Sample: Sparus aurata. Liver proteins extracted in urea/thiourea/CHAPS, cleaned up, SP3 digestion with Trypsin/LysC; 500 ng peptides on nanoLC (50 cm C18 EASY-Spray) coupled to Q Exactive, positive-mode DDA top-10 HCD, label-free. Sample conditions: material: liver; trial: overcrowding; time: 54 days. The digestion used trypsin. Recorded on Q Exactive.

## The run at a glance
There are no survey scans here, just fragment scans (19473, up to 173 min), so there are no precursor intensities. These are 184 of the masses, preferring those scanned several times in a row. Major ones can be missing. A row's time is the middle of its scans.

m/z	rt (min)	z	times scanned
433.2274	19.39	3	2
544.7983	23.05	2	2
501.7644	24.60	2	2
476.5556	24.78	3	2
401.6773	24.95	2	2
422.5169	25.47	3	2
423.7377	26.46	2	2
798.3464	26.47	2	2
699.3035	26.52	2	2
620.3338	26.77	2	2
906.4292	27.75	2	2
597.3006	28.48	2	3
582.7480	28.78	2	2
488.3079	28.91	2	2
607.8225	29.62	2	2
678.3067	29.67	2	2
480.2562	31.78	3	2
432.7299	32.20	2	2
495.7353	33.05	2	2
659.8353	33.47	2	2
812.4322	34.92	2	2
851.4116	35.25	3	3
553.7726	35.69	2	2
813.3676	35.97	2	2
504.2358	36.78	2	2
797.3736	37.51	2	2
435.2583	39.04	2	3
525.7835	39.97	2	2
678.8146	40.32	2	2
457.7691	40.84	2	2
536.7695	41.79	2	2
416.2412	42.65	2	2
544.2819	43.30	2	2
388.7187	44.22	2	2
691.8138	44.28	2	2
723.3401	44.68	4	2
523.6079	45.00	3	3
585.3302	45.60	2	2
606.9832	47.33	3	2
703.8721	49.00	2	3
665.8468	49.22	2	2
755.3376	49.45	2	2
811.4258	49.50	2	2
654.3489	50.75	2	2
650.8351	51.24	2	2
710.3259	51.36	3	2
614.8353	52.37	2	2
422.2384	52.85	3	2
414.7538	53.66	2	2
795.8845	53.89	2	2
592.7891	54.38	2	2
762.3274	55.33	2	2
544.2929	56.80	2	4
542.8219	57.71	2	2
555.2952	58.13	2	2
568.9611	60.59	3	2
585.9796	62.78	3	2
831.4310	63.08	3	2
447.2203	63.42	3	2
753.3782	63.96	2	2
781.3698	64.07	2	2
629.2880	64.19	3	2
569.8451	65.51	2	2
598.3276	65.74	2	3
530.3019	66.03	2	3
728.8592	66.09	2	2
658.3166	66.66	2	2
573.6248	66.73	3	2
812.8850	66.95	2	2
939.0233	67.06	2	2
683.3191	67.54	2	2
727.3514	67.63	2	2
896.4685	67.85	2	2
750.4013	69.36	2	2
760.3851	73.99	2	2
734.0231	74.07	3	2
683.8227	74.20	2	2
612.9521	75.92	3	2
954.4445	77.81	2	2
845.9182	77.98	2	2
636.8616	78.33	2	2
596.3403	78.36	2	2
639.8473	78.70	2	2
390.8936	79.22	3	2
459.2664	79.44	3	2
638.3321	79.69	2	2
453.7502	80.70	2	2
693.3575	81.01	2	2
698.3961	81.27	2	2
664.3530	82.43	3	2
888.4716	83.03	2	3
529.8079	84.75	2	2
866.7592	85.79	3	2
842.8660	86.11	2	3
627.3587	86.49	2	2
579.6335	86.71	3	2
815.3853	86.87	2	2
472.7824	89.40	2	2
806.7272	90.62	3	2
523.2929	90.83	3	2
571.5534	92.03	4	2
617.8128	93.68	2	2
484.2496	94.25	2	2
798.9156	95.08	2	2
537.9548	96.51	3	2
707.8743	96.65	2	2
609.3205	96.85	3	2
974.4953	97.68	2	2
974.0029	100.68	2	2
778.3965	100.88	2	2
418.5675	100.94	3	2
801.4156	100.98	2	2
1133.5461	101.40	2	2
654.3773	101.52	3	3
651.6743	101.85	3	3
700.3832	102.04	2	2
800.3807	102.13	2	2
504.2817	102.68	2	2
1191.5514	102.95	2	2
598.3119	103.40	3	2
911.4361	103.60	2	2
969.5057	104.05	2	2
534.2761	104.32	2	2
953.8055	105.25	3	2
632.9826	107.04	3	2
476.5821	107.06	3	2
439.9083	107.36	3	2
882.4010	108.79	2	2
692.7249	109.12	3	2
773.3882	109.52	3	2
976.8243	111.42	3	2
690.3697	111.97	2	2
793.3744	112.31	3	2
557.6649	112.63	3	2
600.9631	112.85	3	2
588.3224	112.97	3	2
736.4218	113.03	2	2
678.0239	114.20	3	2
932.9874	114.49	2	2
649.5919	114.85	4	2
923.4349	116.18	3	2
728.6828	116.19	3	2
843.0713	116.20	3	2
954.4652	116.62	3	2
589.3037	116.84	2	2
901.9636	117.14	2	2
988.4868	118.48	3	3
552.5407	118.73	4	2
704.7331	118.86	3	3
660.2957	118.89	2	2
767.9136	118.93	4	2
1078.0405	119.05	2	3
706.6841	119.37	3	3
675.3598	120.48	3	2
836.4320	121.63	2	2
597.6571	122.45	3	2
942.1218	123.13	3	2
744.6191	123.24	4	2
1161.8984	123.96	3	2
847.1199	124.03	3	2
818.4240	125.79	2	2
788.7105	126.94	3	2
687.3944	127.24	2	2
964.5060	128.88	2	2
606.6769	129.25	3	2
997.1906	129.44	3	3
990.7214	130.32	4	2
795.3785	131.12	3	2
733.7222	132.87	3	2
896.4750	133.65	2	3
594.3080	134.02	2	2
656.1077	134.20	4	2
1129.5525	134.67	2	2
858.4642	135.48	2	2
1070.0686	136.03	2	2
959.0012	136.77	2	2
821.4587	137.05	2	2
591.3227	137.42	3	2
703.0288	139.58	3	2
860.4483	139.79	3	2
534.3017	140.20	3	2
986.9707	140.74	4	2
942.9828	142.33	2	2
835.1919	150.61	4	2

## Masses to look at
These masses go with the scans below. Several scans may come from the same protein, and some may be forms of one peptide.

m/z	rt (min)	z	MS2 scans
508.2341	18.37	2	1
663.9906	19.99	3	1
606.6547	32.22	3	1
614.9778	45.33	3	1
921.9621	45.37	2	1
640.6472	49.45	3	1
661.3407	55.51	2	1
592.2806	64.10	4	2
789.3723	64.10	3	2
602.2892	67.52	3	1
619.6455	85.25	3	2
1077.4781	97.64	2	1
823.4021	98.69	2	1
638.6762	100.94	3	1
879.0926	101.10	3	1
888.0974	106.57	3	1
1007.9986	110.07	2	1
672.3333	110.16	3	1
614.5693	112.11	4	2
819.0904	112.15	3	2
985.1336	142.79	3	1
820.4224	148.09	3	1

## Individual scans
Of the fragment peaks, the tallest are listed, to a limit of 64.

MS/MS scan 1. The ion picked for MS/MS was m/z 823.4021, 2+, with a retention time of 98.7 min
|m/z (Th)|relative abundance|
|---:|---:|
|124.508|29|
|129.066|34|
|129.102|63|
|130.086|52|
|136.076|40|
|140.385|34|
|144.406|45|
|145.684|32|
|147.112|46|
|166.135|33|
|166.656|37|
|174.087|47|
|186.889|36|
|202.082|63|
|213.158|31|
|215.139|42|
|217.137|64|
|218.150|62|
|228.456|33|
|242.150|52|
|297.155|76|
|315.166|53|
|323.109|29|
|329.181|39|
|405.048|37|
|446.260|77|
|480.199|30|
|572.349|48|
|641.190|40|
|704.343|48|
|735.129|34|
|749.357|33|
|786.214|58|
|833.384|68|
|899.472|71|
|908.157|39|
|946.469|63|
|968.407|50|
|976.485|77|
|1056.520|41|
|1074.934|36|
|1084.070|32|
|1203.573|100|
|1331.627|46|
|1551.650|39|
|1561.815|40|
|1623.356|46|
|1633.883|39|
Top hit: NSLQEQLEEEVEAK (confident)
Fragment assignments:
ion	m/z
y1	147.11
y2	218.15
y4	446.26
y6	704.34
y7	833.38
y8	946.47
y10	1203.57
y11	1331.63
b2	202.08
b3	315.17
y1-H2O	129.10
y1-NH3	130.09
y3-H2O	329.18
y9-H2O	1056.52
b3-H2O	297.16
a2	174.09

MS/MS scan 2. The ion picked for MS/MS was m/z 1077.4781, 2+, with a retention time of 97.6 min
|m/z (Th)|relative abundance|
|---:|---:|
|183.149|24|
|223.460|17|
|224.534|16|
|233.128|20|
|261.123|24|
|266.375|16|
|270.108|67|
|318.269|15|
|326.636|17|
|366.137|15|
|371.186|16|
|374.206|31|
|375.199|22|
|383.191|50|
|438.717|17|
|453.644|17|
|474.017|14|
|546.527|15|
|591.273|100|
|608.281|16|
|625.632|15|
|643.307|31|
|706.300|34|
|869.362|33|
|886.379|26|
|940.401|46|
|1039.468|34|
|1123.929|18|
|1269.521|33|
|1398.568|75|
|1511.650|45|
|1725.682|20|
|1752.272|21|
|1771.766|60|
Top hit: LPGDPYLEDDVAYN(+0.98)SEAER (confident)
Fragment assignments:
ion	m/z
y3	375.20
y5	591.27
y6	706.30
y7	869.36
y8	940.40
y9	1039.47
y11	1269.52
y12	1398.57
y13	1511.65
y15	1771.77
y15^2	886.38
b4	383.19
b6	643.31
a2	183.15
int. PY-CO	233.13
int. PY	261.12
int. PGD	270.11
int. PYL	374.21

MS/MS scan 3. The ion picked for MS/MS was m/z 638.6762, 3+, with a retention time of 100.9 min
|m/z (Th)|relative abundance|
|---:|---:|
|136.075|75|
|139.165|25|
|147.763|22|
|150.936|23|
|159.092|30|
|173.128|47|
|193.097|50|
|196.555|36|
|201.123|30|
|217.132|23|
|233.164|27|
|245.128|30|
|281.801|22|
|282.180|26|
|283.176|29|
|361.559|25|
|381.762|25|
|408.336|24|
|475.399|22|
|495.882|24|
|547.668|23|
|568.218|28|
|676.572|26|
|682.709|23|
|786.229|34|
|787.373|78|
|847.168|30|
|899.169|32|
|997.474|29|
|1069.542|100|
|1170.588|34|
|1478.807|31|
Top hit: LSVSPFITPGKPWEEAR (fairly confident)
Fragment assignments:
ion	m/z
y6	787.37
y9	1069.54
y10	1170.59
b2	201.12
b3-H2O	282.18
a2	173.13
int. PGK	283.18
W immonium	159.09

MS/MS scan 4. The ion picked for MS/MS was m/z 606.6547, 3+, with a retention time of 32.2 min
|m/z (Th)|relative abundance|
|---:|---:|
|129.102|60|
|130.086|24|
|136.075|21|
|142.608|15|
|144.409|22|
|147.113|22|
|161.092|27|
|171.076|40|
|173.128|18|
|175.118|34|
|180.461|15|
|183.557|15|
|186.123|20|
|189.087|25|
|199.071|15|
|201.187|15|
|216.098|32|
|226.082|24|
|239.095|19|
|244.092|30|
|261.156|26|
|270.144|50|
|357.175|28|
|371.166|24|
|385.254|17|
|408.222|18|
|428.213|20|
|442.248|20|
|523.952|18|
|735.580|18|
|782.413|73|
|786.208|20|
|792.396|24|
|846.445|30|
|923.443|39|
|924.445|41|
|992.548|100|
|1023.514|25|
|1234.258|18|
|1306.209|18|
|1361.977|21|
Top hit: NELAANNVPLPSGEHKK (fairly confident)
Fragment assignments:
ion	m/z
y1	147.11
y7	782.41
y9	992.55
b2	244.09
b3	357.18
b4	428.21
y1-H2O	129.10
y1-NH3	130.09
b2-H2O	226.08
a2	216.10
int. AANN	371.17

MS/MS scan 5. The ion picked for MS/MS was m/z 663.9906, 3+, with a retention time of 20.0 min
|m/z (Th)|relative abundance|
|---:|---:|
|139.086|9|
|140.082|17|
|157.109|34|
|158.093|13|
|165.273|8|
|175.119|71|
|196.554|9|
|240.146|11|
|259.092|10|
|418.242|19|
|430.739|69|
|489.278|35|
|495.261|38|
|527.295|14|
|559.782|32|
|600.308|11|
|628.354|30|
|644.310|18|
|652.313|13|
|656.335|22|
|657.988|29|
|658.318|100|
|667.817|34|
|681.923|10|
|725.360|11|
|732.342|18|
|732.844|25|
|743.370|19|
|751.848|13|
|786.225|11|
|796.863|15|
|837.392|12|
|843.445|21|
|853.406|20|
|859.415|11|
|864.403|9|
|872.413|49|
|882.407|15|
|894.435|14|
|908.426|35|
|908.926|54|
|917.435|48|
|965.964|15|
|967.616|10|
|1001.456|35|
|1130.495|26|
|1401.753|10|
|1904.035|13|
Top hit: RQLEESEEESQRATAAR (confident)
Fragment assignments:
ion	m/z
y1	175.12
y4	418.24
y5	489.28
y8^2	430.74
y9^2	495.26
y10^2	559.78
y12^2	667.82
y13^2	732.34
y14^2	796.86
y15^2	853.41
y16^2	917.44
b4	527.30
b5	656.34
b6	743.37
b7	872.41
b8	1001.46
b9	1130.50
b14^2	837.39
b16^2	908.43
y1-H2O	157.11
y1-NH3	158.09
y6-NH3	628.35
y8-NH3	843.45
y16-NH3^2	908.93
b6-H2O	725.36
b15-NH3^2	864.40
parent-H2O^3	657.99
parent-NH3^3	658.32
int. EE	259.09
y13^2 M+1	732.84

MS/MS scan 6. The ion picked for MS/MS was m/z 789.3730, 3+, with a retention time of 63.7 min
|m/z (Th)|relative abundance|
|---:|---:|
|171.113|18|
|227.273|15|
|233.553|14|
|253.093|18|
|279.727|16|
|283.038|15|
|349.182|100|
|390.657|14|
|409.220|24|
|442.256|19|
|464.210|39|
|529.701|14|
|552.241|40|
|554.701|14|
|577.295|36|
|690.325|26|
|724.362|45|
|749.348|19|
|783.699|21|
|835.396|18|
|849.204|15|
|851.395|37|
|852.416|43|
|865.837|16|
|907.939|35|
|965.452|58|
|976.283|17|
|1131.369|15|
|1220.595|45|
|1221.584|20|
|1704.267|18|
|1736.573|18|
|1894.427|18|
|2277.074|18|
Top hit: LGEHDIYRNEGTEQFIDSSR (fairly confident)
Fragment assignments:
ion	m/z
y3	349.18
y4	464.21
y5	577.30
y6	724.36
y7	852.42
y14^2	851.40
y15^2	907.94
y16^2	965.45
b2	171.11
b5	552.24
y7-NH3	835.40
parent-NH3^3	783.70
int. HD	253.09

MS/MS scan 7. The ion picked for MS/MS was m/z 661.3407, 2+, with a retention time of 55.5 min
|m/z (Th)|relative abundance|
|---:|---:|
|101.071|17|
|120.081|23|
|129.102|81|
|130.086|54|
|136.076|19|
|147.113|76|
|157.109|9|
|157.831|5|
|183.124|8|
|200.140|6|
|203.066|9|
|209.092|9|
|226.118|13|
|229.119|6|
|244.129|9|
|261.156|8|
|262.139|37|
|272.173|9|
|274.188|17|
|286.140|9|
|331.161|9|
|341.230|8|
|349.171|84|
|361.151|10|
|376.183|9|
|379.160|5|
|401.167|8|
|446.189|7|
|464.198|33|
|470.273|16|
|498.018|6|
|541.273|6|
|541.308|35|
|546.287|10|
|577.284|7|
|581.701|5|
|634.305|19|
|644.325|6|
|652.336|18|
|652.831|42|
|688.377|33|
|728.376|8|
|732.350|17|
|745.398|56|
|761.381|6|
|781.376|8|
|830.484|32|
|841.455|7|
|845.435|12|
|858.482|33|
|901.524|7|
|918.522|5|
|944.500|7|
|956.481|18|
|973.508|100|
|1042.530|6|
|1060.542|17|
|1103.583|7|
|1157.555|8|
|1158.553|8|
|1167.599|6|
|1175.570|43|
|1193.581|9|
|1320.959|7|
Top hit: RALEAFGLDSDK (confident)
Fragment assignments:
ion	m/z
y1	147.11
y2	262.14
y3	349.17
y4	464.20
y5	577.28
y6	634.31
y7	781.38
b3	341.23
b4	470.27
b5	541.31
b6	688.38
b7	745.40
b8	858.48
b9	973.51
b10	1060.54
b11	1175.57
y1-H2O	129.10
y1-NH3	130.09
y2-H2O	244.13
y3-H2O	331.16
y4-H2O	446.19
b7-NH3	728.38
b8-NH3	841.46
b9-NH3	956.48
b10-H2O	1042.53
b11-H2O	1157.56
a8	830.48
parent-H2O^2	652.34
parent-NH3^2	652.83
int. DS	203.07
int. LD	229.12
int. GLD	286.14
F immonium	120.08
b11-H2O M+1	1158.55

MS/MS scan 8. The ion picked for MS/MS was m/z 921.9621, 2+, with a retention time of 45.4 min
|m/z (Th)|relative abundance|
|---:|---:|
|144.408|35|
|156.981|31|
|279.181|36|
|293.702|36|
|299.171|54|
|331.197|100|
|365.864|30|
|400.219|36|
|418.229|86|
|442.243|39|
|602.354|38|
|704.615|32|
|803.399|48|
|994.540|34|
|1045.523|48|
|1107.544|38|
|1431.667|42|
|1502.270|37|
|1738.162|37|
Top hit: VAQLEEQLEQENREK (fairly confident)
Fragment assignments:
ion	m/z
y6	803.40
y8	1045.52
y11	1431.67
b3	299.17

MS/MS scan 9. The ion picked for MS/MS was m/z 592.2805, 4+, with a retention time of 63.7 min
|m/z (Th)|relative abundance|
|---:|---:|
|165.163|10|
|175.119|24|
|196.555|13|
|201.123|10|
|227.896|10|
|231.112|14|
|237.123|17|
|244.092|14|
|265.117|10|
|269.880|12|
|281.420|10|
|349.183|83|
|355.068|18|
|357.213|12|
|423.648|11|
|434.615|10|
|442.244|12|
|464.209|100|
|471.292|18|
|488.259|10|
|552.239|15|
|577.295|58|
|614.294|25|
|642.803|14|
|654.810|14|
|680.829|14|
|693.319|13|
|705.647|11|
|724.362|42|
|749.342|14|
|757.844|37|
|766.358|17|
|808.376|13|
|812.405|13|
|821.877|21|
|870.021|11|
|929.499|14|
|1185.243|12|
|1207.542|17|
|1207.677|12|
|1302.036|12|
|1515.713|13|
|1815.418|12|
Same neutral mass as scan 6, in a different charge state and at about the same time. Recurring here: scan 6's b5, y3, y4, y5 and y6.
Top hit: LGEHDIYRNEGTEQFIDSSR (confident)
Fragment assignments:
ion	m/z
y1	175.12
y3	349.18
y4	464.21
y5	577.30
y6	724.36
b5	552.24
b10^2	614.29
b11^2	642.80
b12^2	693.32
b13^2	757.84
b14^2	821.88
b13-NH3^2	749.34
int. NE	244.09

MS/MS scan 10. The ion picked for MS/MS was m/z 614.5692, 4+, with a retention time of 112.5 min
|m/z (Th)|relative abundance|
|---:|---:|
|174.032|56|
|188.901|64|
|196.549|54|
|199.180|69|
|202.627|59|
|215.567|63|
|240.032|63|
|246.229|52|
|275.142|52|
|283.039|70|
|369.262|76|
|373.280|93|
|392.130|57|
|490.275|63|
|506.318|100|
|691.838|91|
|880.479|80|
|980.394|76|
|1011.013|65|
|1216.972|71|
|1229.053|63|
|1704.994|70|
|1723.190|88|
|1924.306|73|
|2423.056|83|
Top hit: VIRHPNYNSWNIDNDIMLIK (tentative)
Fragment assignments:
ion	m/z
y3	373.28
b3	369.26
b4	506.32
b7	880.48

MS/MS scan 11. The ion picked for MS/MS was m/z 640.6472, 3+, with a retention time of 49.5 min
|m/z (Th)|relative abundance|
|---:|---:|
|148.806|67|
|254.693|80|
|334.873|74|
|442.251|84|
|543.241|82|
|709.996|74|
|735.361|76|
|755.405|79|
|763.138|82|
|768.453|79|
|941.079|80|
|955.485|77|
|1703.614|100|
Top hit: LQRELDEATESSDALSR (tentative)
Fragment assignments:
ion	m/z
y7	735.36
b6	755.41
b8	955.49

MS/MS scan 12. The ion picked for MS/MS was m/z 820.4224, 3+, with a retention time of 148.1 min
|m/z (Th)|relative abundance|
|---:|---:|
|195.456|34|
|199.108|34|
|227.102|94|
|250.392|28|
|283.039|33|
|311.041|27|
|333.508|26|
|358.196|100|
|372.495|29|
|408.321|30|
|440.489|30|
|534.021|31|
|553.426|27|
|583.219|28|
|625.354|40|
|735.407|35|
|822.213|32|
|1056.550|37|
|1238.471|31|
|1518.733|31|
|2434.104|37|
Top hit: VSEIKAEVEAFAGQFPMPGLPEL (tentative)
Fragment assignments:
ion	m/z
y3	358.20
y6	625.35
b10	1056.55

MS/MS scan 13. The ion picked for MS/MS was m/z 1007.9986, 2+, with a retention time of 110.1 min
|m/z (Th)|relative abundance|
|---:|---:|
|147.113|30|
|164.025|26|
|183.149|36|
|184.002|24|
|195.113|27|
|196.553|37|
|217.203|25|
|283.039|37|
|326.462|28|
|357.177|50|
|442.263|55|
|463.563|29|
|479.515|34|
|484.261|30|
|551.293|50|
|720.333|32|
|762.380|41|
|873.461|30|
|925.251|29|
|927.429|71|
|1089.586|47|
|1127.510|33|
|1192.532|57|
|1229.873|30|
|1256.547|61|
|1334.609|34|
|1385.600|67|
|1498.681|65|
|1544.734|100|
Top hit: KLFQLEEAEGGFDQFTR (fairly confident)
Fragment assignments:
ion	m/z
y4	551.29
y8	927.43
y10	1127.51
y11	1256.55
y12	1385.60
y13	1498.68

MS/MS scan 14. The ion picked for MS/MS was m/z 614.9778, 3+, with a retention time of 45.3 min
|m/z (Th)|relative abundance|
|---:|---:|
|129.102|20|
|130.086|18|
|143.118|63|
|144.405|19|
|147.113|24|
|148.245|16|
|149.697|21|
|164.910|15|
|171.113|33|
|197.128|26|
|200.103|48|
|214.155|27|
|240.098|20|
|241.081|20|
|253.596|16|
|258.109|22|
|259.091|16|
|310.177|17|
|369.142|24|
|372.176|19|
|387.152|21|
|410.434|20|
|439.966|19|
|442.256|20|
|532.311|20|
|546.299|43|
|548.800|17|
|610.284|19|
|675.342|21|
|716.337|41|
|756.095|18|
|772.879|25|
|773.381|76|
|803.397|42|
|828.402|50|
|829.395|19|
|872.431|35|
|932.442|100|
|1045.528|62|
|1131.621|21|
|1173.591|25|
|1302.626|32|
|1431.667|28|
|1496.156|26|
Same neutral mass as scan 8, at another charge and at about the same time. The peaks in common include scan 8's y6, y8 and y11.
Top hit: VAQLEEQLEQENREK (confident)
Fragment assignments:
ion	m/z
y1	147.11
y4	546.30
y5	675.34
y6	803.40
y7	932.44
y8	1045.53
y9	1173.59
y10	1302.63
y11	1431.67
y11^2	716.34
y12^2	772.88
y14^2	872.43
b2	171.11
y1-H2O	129.10
y1-NH3	130.09
y13-NH3^2	828.40
a2	143.12
int. AQ	200.10
int. EQ-H2O	240.10
int. EE-H2O	241.08
int. EQ	258.11
int. EE	259.09
int. EEQ-H2O	369.14
int. LEE	372.18
int. EEQ	387.15

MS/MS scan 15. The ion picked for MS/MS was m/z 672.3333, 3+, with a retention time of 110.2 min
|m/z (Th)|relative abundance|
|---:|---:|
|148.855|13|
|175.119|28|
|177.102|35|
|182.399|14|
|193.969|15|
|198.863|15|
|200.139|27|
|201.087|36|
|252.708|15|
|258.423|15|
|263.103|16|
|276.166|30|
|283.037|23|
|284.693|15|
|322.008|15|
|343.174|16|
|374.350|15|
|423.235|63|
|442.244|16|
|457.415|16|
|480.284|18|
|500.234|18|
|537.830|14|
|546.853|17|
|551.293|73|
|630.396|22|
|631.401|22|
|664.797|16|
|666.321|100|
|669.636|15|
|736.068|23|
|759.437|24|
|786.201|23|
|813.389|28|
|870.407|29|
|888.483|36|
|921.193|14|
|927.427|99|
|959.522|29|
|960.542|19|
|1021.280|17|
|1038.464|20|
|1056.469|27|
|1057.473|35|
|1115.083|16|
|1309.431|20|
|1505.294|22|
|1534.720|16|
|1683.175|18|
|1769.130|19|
Top hit: KLFQLEEAEGGFDQFTR (confident)
Fragment assignments:
ion	m/z
y1	175.12
y2	276.17
y3	423.24
y4	551.29
y5	666.32
y6	813.39
y7	870.41
y8	927.43
y9	1056.47
b5	630.40
b6	759.44
b7	888.48
b8	959.52
y9-H2O	1038.46
int. EA	201.09
int. FD	263.10
int. QLEE	500.23
y9 M+1	1057.47

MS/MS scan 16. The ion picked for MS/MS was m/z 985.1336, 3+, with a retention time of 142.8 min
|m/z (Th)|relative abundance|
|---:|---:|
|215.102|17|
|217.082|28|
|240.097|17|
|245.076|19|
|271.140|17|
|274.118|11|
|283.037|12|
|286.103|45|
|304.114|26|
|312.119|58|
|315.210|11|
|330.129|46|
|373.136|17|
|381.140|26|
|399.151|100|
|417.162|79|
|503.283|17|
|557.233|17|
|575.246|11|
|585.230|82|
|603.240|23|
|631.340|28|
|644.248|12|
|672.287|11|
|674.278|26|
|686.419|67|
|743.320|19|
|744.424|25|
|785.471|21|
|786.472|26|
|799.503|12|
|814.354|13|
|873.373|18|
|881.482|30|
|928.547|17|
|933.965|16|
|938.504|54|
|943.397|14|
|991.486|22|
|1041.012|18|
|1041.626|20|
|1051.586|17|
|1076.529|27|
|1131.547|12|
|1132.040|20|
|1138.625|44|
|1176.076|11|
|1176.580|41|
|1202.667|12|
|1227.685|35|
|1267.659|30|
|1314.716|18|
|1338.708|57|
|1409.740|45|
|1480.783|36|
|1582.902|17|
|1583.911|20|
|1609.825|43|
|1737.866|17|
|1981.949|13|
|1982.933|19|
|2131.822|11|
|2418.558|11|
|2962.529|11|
Top hit: (+42.01)-ATDSWAQAVDEQEAAAESIGHLQLNEK (confident)
Fragment assignments:
ion	m/z
y4	503.28
y5	631.34
y6	744.42
y7	881.48
y8	938.50
y9	1051.59
y10	1138.63
y11	1267.66
y12	1338.71
y13	1409.74
y14	1480.78
y15	1609.83
y16	1737.87
y17^2	933.97
y18	1981.95
y18^2	991.49
y19^2	1041.01
y20^2	1076.53
y22^2	1176.08
b2	215.10
b3	330.13
b4	417.16
b5	603.24
b6	674.28
b8	873.37
y21-H2O^2	1131.55
y21-NH3^2	1132.04
b3-H2O	312.12
b4-H2O	399.15
b5-H2O	585.23
a5	575.25
int. TD	217.08
int. DE	245.08
int. AQA	271.14
int. SW	274.12
int. TDS-H2O	286.10
int. TDS	304.11
int. DEQ	373.14

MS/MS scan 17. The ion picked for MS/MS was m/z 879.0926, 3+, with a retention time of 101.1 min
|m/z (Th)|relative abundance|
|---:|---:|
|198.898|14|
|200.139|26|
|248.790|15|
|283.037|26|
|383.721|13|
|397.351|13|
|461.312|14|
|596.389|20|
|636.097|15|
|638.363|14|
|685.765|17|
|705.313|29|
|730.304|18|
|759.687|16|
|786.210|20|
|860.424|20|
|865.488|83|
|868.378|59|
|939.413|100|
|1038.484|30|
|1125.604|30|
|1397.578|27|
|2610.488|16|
Top hit: NIVRLPGDPYLEDDVAYNSEAER (fairly confident)
Fragment assignments:
ion	m/z
y6	705.31
y7	868.38
y8	939.41
y9	1038.48
y12	1397.58
b5	596.39
b8	865.49
b10	1125.60
a2	200.14

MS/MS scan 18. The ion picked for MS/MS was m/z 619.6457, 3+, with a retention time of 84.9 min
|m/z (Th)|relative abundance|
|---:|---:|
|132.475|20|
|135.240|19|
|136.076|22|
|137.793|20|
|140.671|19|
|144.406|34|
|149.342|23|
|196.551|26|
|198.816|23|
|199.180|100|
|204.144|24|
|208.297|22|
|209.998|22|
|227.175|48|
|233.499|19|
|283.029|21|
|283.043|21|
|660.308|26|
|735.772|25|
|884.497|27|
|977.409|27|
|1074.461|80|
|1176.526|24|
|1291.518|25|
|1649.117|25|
Top hit: ILLENVTPGMEHNFDK (fairly confident)
Fragment assignments:
ion	m/z
y5	660.31
y8	977.41
y9	1074.46
b2	227.18
a2	199.18

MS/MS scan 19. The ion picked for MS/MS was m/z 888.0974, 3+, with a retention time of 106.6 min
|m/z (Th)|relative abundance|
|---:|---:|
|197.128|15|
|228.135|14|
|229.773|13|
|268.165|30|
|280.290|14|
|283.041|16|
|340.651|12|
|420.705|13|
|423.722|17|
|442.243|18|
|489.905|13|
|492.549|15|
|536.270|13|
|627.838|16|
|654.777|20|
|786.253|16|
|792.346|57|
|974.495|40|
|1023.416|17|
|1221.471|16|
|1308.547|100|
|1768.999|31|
Top hit: PATLNSYVQPVALPTSC(+57.02)APAGTMC(+57.02)R (tentative)
Fragment assignments:
ion	m/z
y7	792.35
y9	1023.42
y12	1308.55
y12^2	654.78
b9	974.50
int. PV	197.13
int. LN	228.14
int. PVA	268.17

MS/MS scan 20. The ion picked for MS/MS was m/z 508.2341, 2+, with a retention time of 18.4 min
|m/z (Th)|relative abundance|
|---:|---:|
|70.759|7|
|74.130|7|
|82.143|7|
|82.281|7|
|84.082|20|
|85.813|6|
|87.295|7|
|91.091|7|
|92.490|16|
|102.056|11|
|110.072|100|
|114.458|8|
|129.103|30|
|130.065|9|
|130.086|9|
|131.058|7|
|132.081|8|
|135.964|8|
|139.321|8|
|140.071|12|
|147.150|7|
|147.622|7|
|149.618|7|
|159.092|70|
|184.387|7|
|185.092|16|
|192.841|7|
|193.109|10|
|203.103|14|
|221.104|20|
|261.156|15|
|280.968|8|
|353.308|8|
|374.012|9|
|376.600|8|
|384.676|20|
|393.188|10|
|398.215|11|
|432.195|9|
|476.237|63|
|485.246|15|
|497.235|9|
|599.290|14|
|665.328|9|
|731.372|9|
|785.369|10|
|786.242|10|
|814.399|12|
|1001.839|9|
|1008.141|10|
Top hit: ETWNSHNK (confident)
Fragment assignments:
ion	m/z
y2	261.16
y3	398.22
y4	485.25
y5	599.29
y6	785.37
y6^2	393.19
y1-H2O	129.10
y1-NH3	130.09
y6-NH3^2	384.68
a1	102.06
a2	203.10
K-NH3 immonium	84.08
H immonium	110.07
W immonium	159.09

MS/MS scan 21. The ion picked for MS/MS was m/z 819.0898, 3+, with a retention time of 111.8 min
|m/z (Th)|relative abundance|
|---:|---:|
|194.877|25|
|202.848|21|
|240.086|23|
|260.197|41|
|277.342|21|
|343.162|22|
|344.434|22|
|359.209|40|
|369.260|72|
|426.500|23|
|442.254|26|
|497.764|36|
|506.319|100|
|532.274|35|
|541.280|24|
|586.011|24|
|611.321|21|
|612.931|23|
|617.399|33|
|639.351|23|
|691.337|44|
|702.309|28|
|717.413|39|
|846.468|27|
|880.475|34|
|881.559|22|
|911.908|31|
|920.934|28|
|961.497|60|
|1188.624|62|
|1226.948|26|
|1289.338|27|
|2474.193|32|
Top hit: VIRHPNYNSWNIDNDIMLIK (confident)
Fragment assignments:
ion	m/z
y2	260.20
y5	617.40
y7	846.47
y8	961.50
y10	1188.62
b3	369.26
b4	506.32
b6	717.41
b6^2	359.21
b7	880.48
b8^2	497.76
b9^2	541.28
b11^2	691.34
b9-H2O^2	532.27
int. NID	343.16

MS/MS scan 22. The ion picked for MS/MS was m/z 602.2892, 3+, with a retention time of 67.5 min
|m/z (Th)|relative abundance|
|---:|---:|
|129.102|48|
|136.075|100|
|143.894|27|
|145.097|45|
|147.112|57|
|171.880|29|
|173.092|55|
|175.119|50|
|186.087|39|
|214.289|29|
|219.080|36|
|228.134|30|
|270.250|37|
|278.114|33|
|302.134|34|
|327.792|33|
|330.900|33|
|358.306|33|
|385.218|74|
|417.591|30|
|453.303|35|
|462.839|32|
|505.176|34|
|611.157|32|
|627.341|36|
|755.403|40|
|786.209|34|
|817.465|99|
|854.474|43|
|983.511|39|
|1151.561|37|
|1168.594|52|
Top hit: MDYGGLGQEVQIEHTK (fairly confident)
Fragment assignments:
ion	m/z
y1	147.11
y3	385.22
y5	627.34
y6	755.40
y7	854.47
y8	983.51
y10	1168.59
y1-H2O	129.10
y10-NH3	1151.56
a2	219.08
int. GGL	228.13
int. YGG	278.11
Y immonium	136.08

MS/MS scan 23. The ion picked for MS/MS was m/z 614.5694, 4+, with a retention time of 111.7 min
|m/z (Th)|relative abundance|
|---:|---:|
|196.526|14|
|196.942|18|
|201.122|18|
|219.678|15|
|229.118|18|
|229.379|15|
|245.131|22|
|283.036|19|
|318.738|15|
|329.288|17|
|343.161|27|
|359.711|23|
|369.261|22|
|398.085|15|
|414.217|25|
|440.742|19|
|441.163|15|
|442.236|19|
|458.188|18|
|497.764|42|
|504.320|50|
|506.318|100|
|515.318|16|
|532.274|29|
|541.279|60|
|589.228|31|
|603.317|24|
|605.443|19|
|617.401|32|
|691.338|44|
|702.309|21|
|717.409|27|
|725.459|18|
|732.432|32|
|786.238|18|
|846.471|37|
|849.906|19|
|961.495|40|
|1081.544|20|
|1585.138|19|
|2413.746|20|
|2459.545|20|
The same neutral mass as scan 21, in a different charge state and at about the same time. The peaks in common include that scan's b4, b6, b8^2, b9^2, b11^2, y5, y7 and y8.
Top hit: VIRHPNYNSWNIDNDIMLIK (confident)
Fragment assignments:
ion	m/z
y4	504.32
y5	617.40
y6	732.43
y7	846.47
y8	961.50
b3	369.26
b4	506.32
b6	717.41
b7^2	440.74
b8^2	497.76
b9	1081.54
b9^2	541.28
b11^2	691.34
b9-H2O^2	532.27
int. ID-CO	201.12
int. ID	229.12
int. IM	245.13
int. NID	343.16
int. IDND	458.19

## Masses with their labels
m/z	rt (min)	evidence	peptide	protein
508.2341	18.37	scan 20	ETWNSHNK	SHMT1
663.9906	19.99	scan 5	RQLEESEEESQRATAAR	MYH11
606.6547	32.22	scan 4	NELAANNVPLPSGEHKK	TMPO
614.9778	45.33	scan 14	VAQLEEQLEQENREK	MYH11
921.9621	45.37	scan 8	VAQLEEQLEQENREK	MYH11
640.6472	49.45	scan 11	LQRELDEATESSDALSR (uncertain)	MYH11, if the peptide is right
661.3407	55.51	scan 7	RALEAFGLDSDK	SHMT1
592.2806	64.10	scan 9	LGEHDIYRNEGTEQFIDSSR	a variant or close relative of trypsin (A0A671WLF8)
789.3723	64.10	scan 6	LGEHDIYRNEGTEQFIDSSR	a variant or close relative of trypsin (A0A671WLF8)
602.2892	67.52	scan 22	MDYGGLGQEVQIEHTK	CMBL
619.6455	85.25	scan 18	ILLENVTPGMEHNFDK	Metalloendopeptidase (A0A671XG76)
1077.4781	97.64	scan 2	LPGDPYLEDDVAYN(+0.98)SEAER	Metalloendopeptidase (A0A671XG76)
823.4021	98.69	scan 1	NSLQEQLEEEVEAK	MYH11
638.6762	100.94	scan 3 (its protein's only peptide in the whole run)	LSVSPFITPGKPWEEAR	ARHGAP35 (rests on one peptide)
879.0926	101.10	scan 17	NIVRLPGDPYLEDDVAYNSEAER	Metalloendopeptidase (A0A671XG76)
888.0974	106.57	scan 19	PATLNSYVQPVALPTSC(+57.02)APAGTMC(+57.02)R (uncertain)	trypsin (A0A671WLF8), if the peptide is right
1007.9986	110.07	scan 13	KLFQLEEAEGGFDQFTR	GBE1
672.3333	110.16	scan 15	KLFQLEEAEGGFDQFTR	GBE1
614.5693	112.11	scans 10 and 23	VIRHPNYNSWNIDNDIMLIK	trypsin (A0A671WLF8)
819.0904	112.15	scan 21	VIRHPNYNSWNIDNDIMLIK	trypsin (A0A671WLF8)
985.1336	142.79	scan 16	(+42.01)-ATDSWAQAVDEQEAAAESIGHLQLNEK	DDX19B
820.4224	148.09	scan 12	VSEIKAEVEAFAGQFPMPGLPEL (uncertain)	SHMT1, if the peptide is right

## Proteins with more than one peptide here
- Scans 1, 5, 8 and 14: 3 peptides of Myosin, heavy chain 11a, smooth muscle (MYH11, A0A671WNR2). These scans cover residues 1339-1352, 1826-1840 and 1887-1903 of its 1974 residues. Scan 11 may belong here too.
- Scans 2, 17 and 18: 3 peptides of Metalloendopeptidase (LOC115586110, A0A671XG76). These scans cover residues 36-58 and 180-195 of its 256 residues.
- Scans 6, 9, 21 and 23: 2 peptides of trypsin (LOC115566653, A0A671WLF8) or of its close relatives. Scans 10 and 19 may belong here too.
- Scans 7 and 20: 2 peptides of Serine hydroxymethyltransferase (SHMT1, A0A671WIA5). These scans cover residues 15-22 and 101-112 of its 485 residues. Scan 12 may belong here too.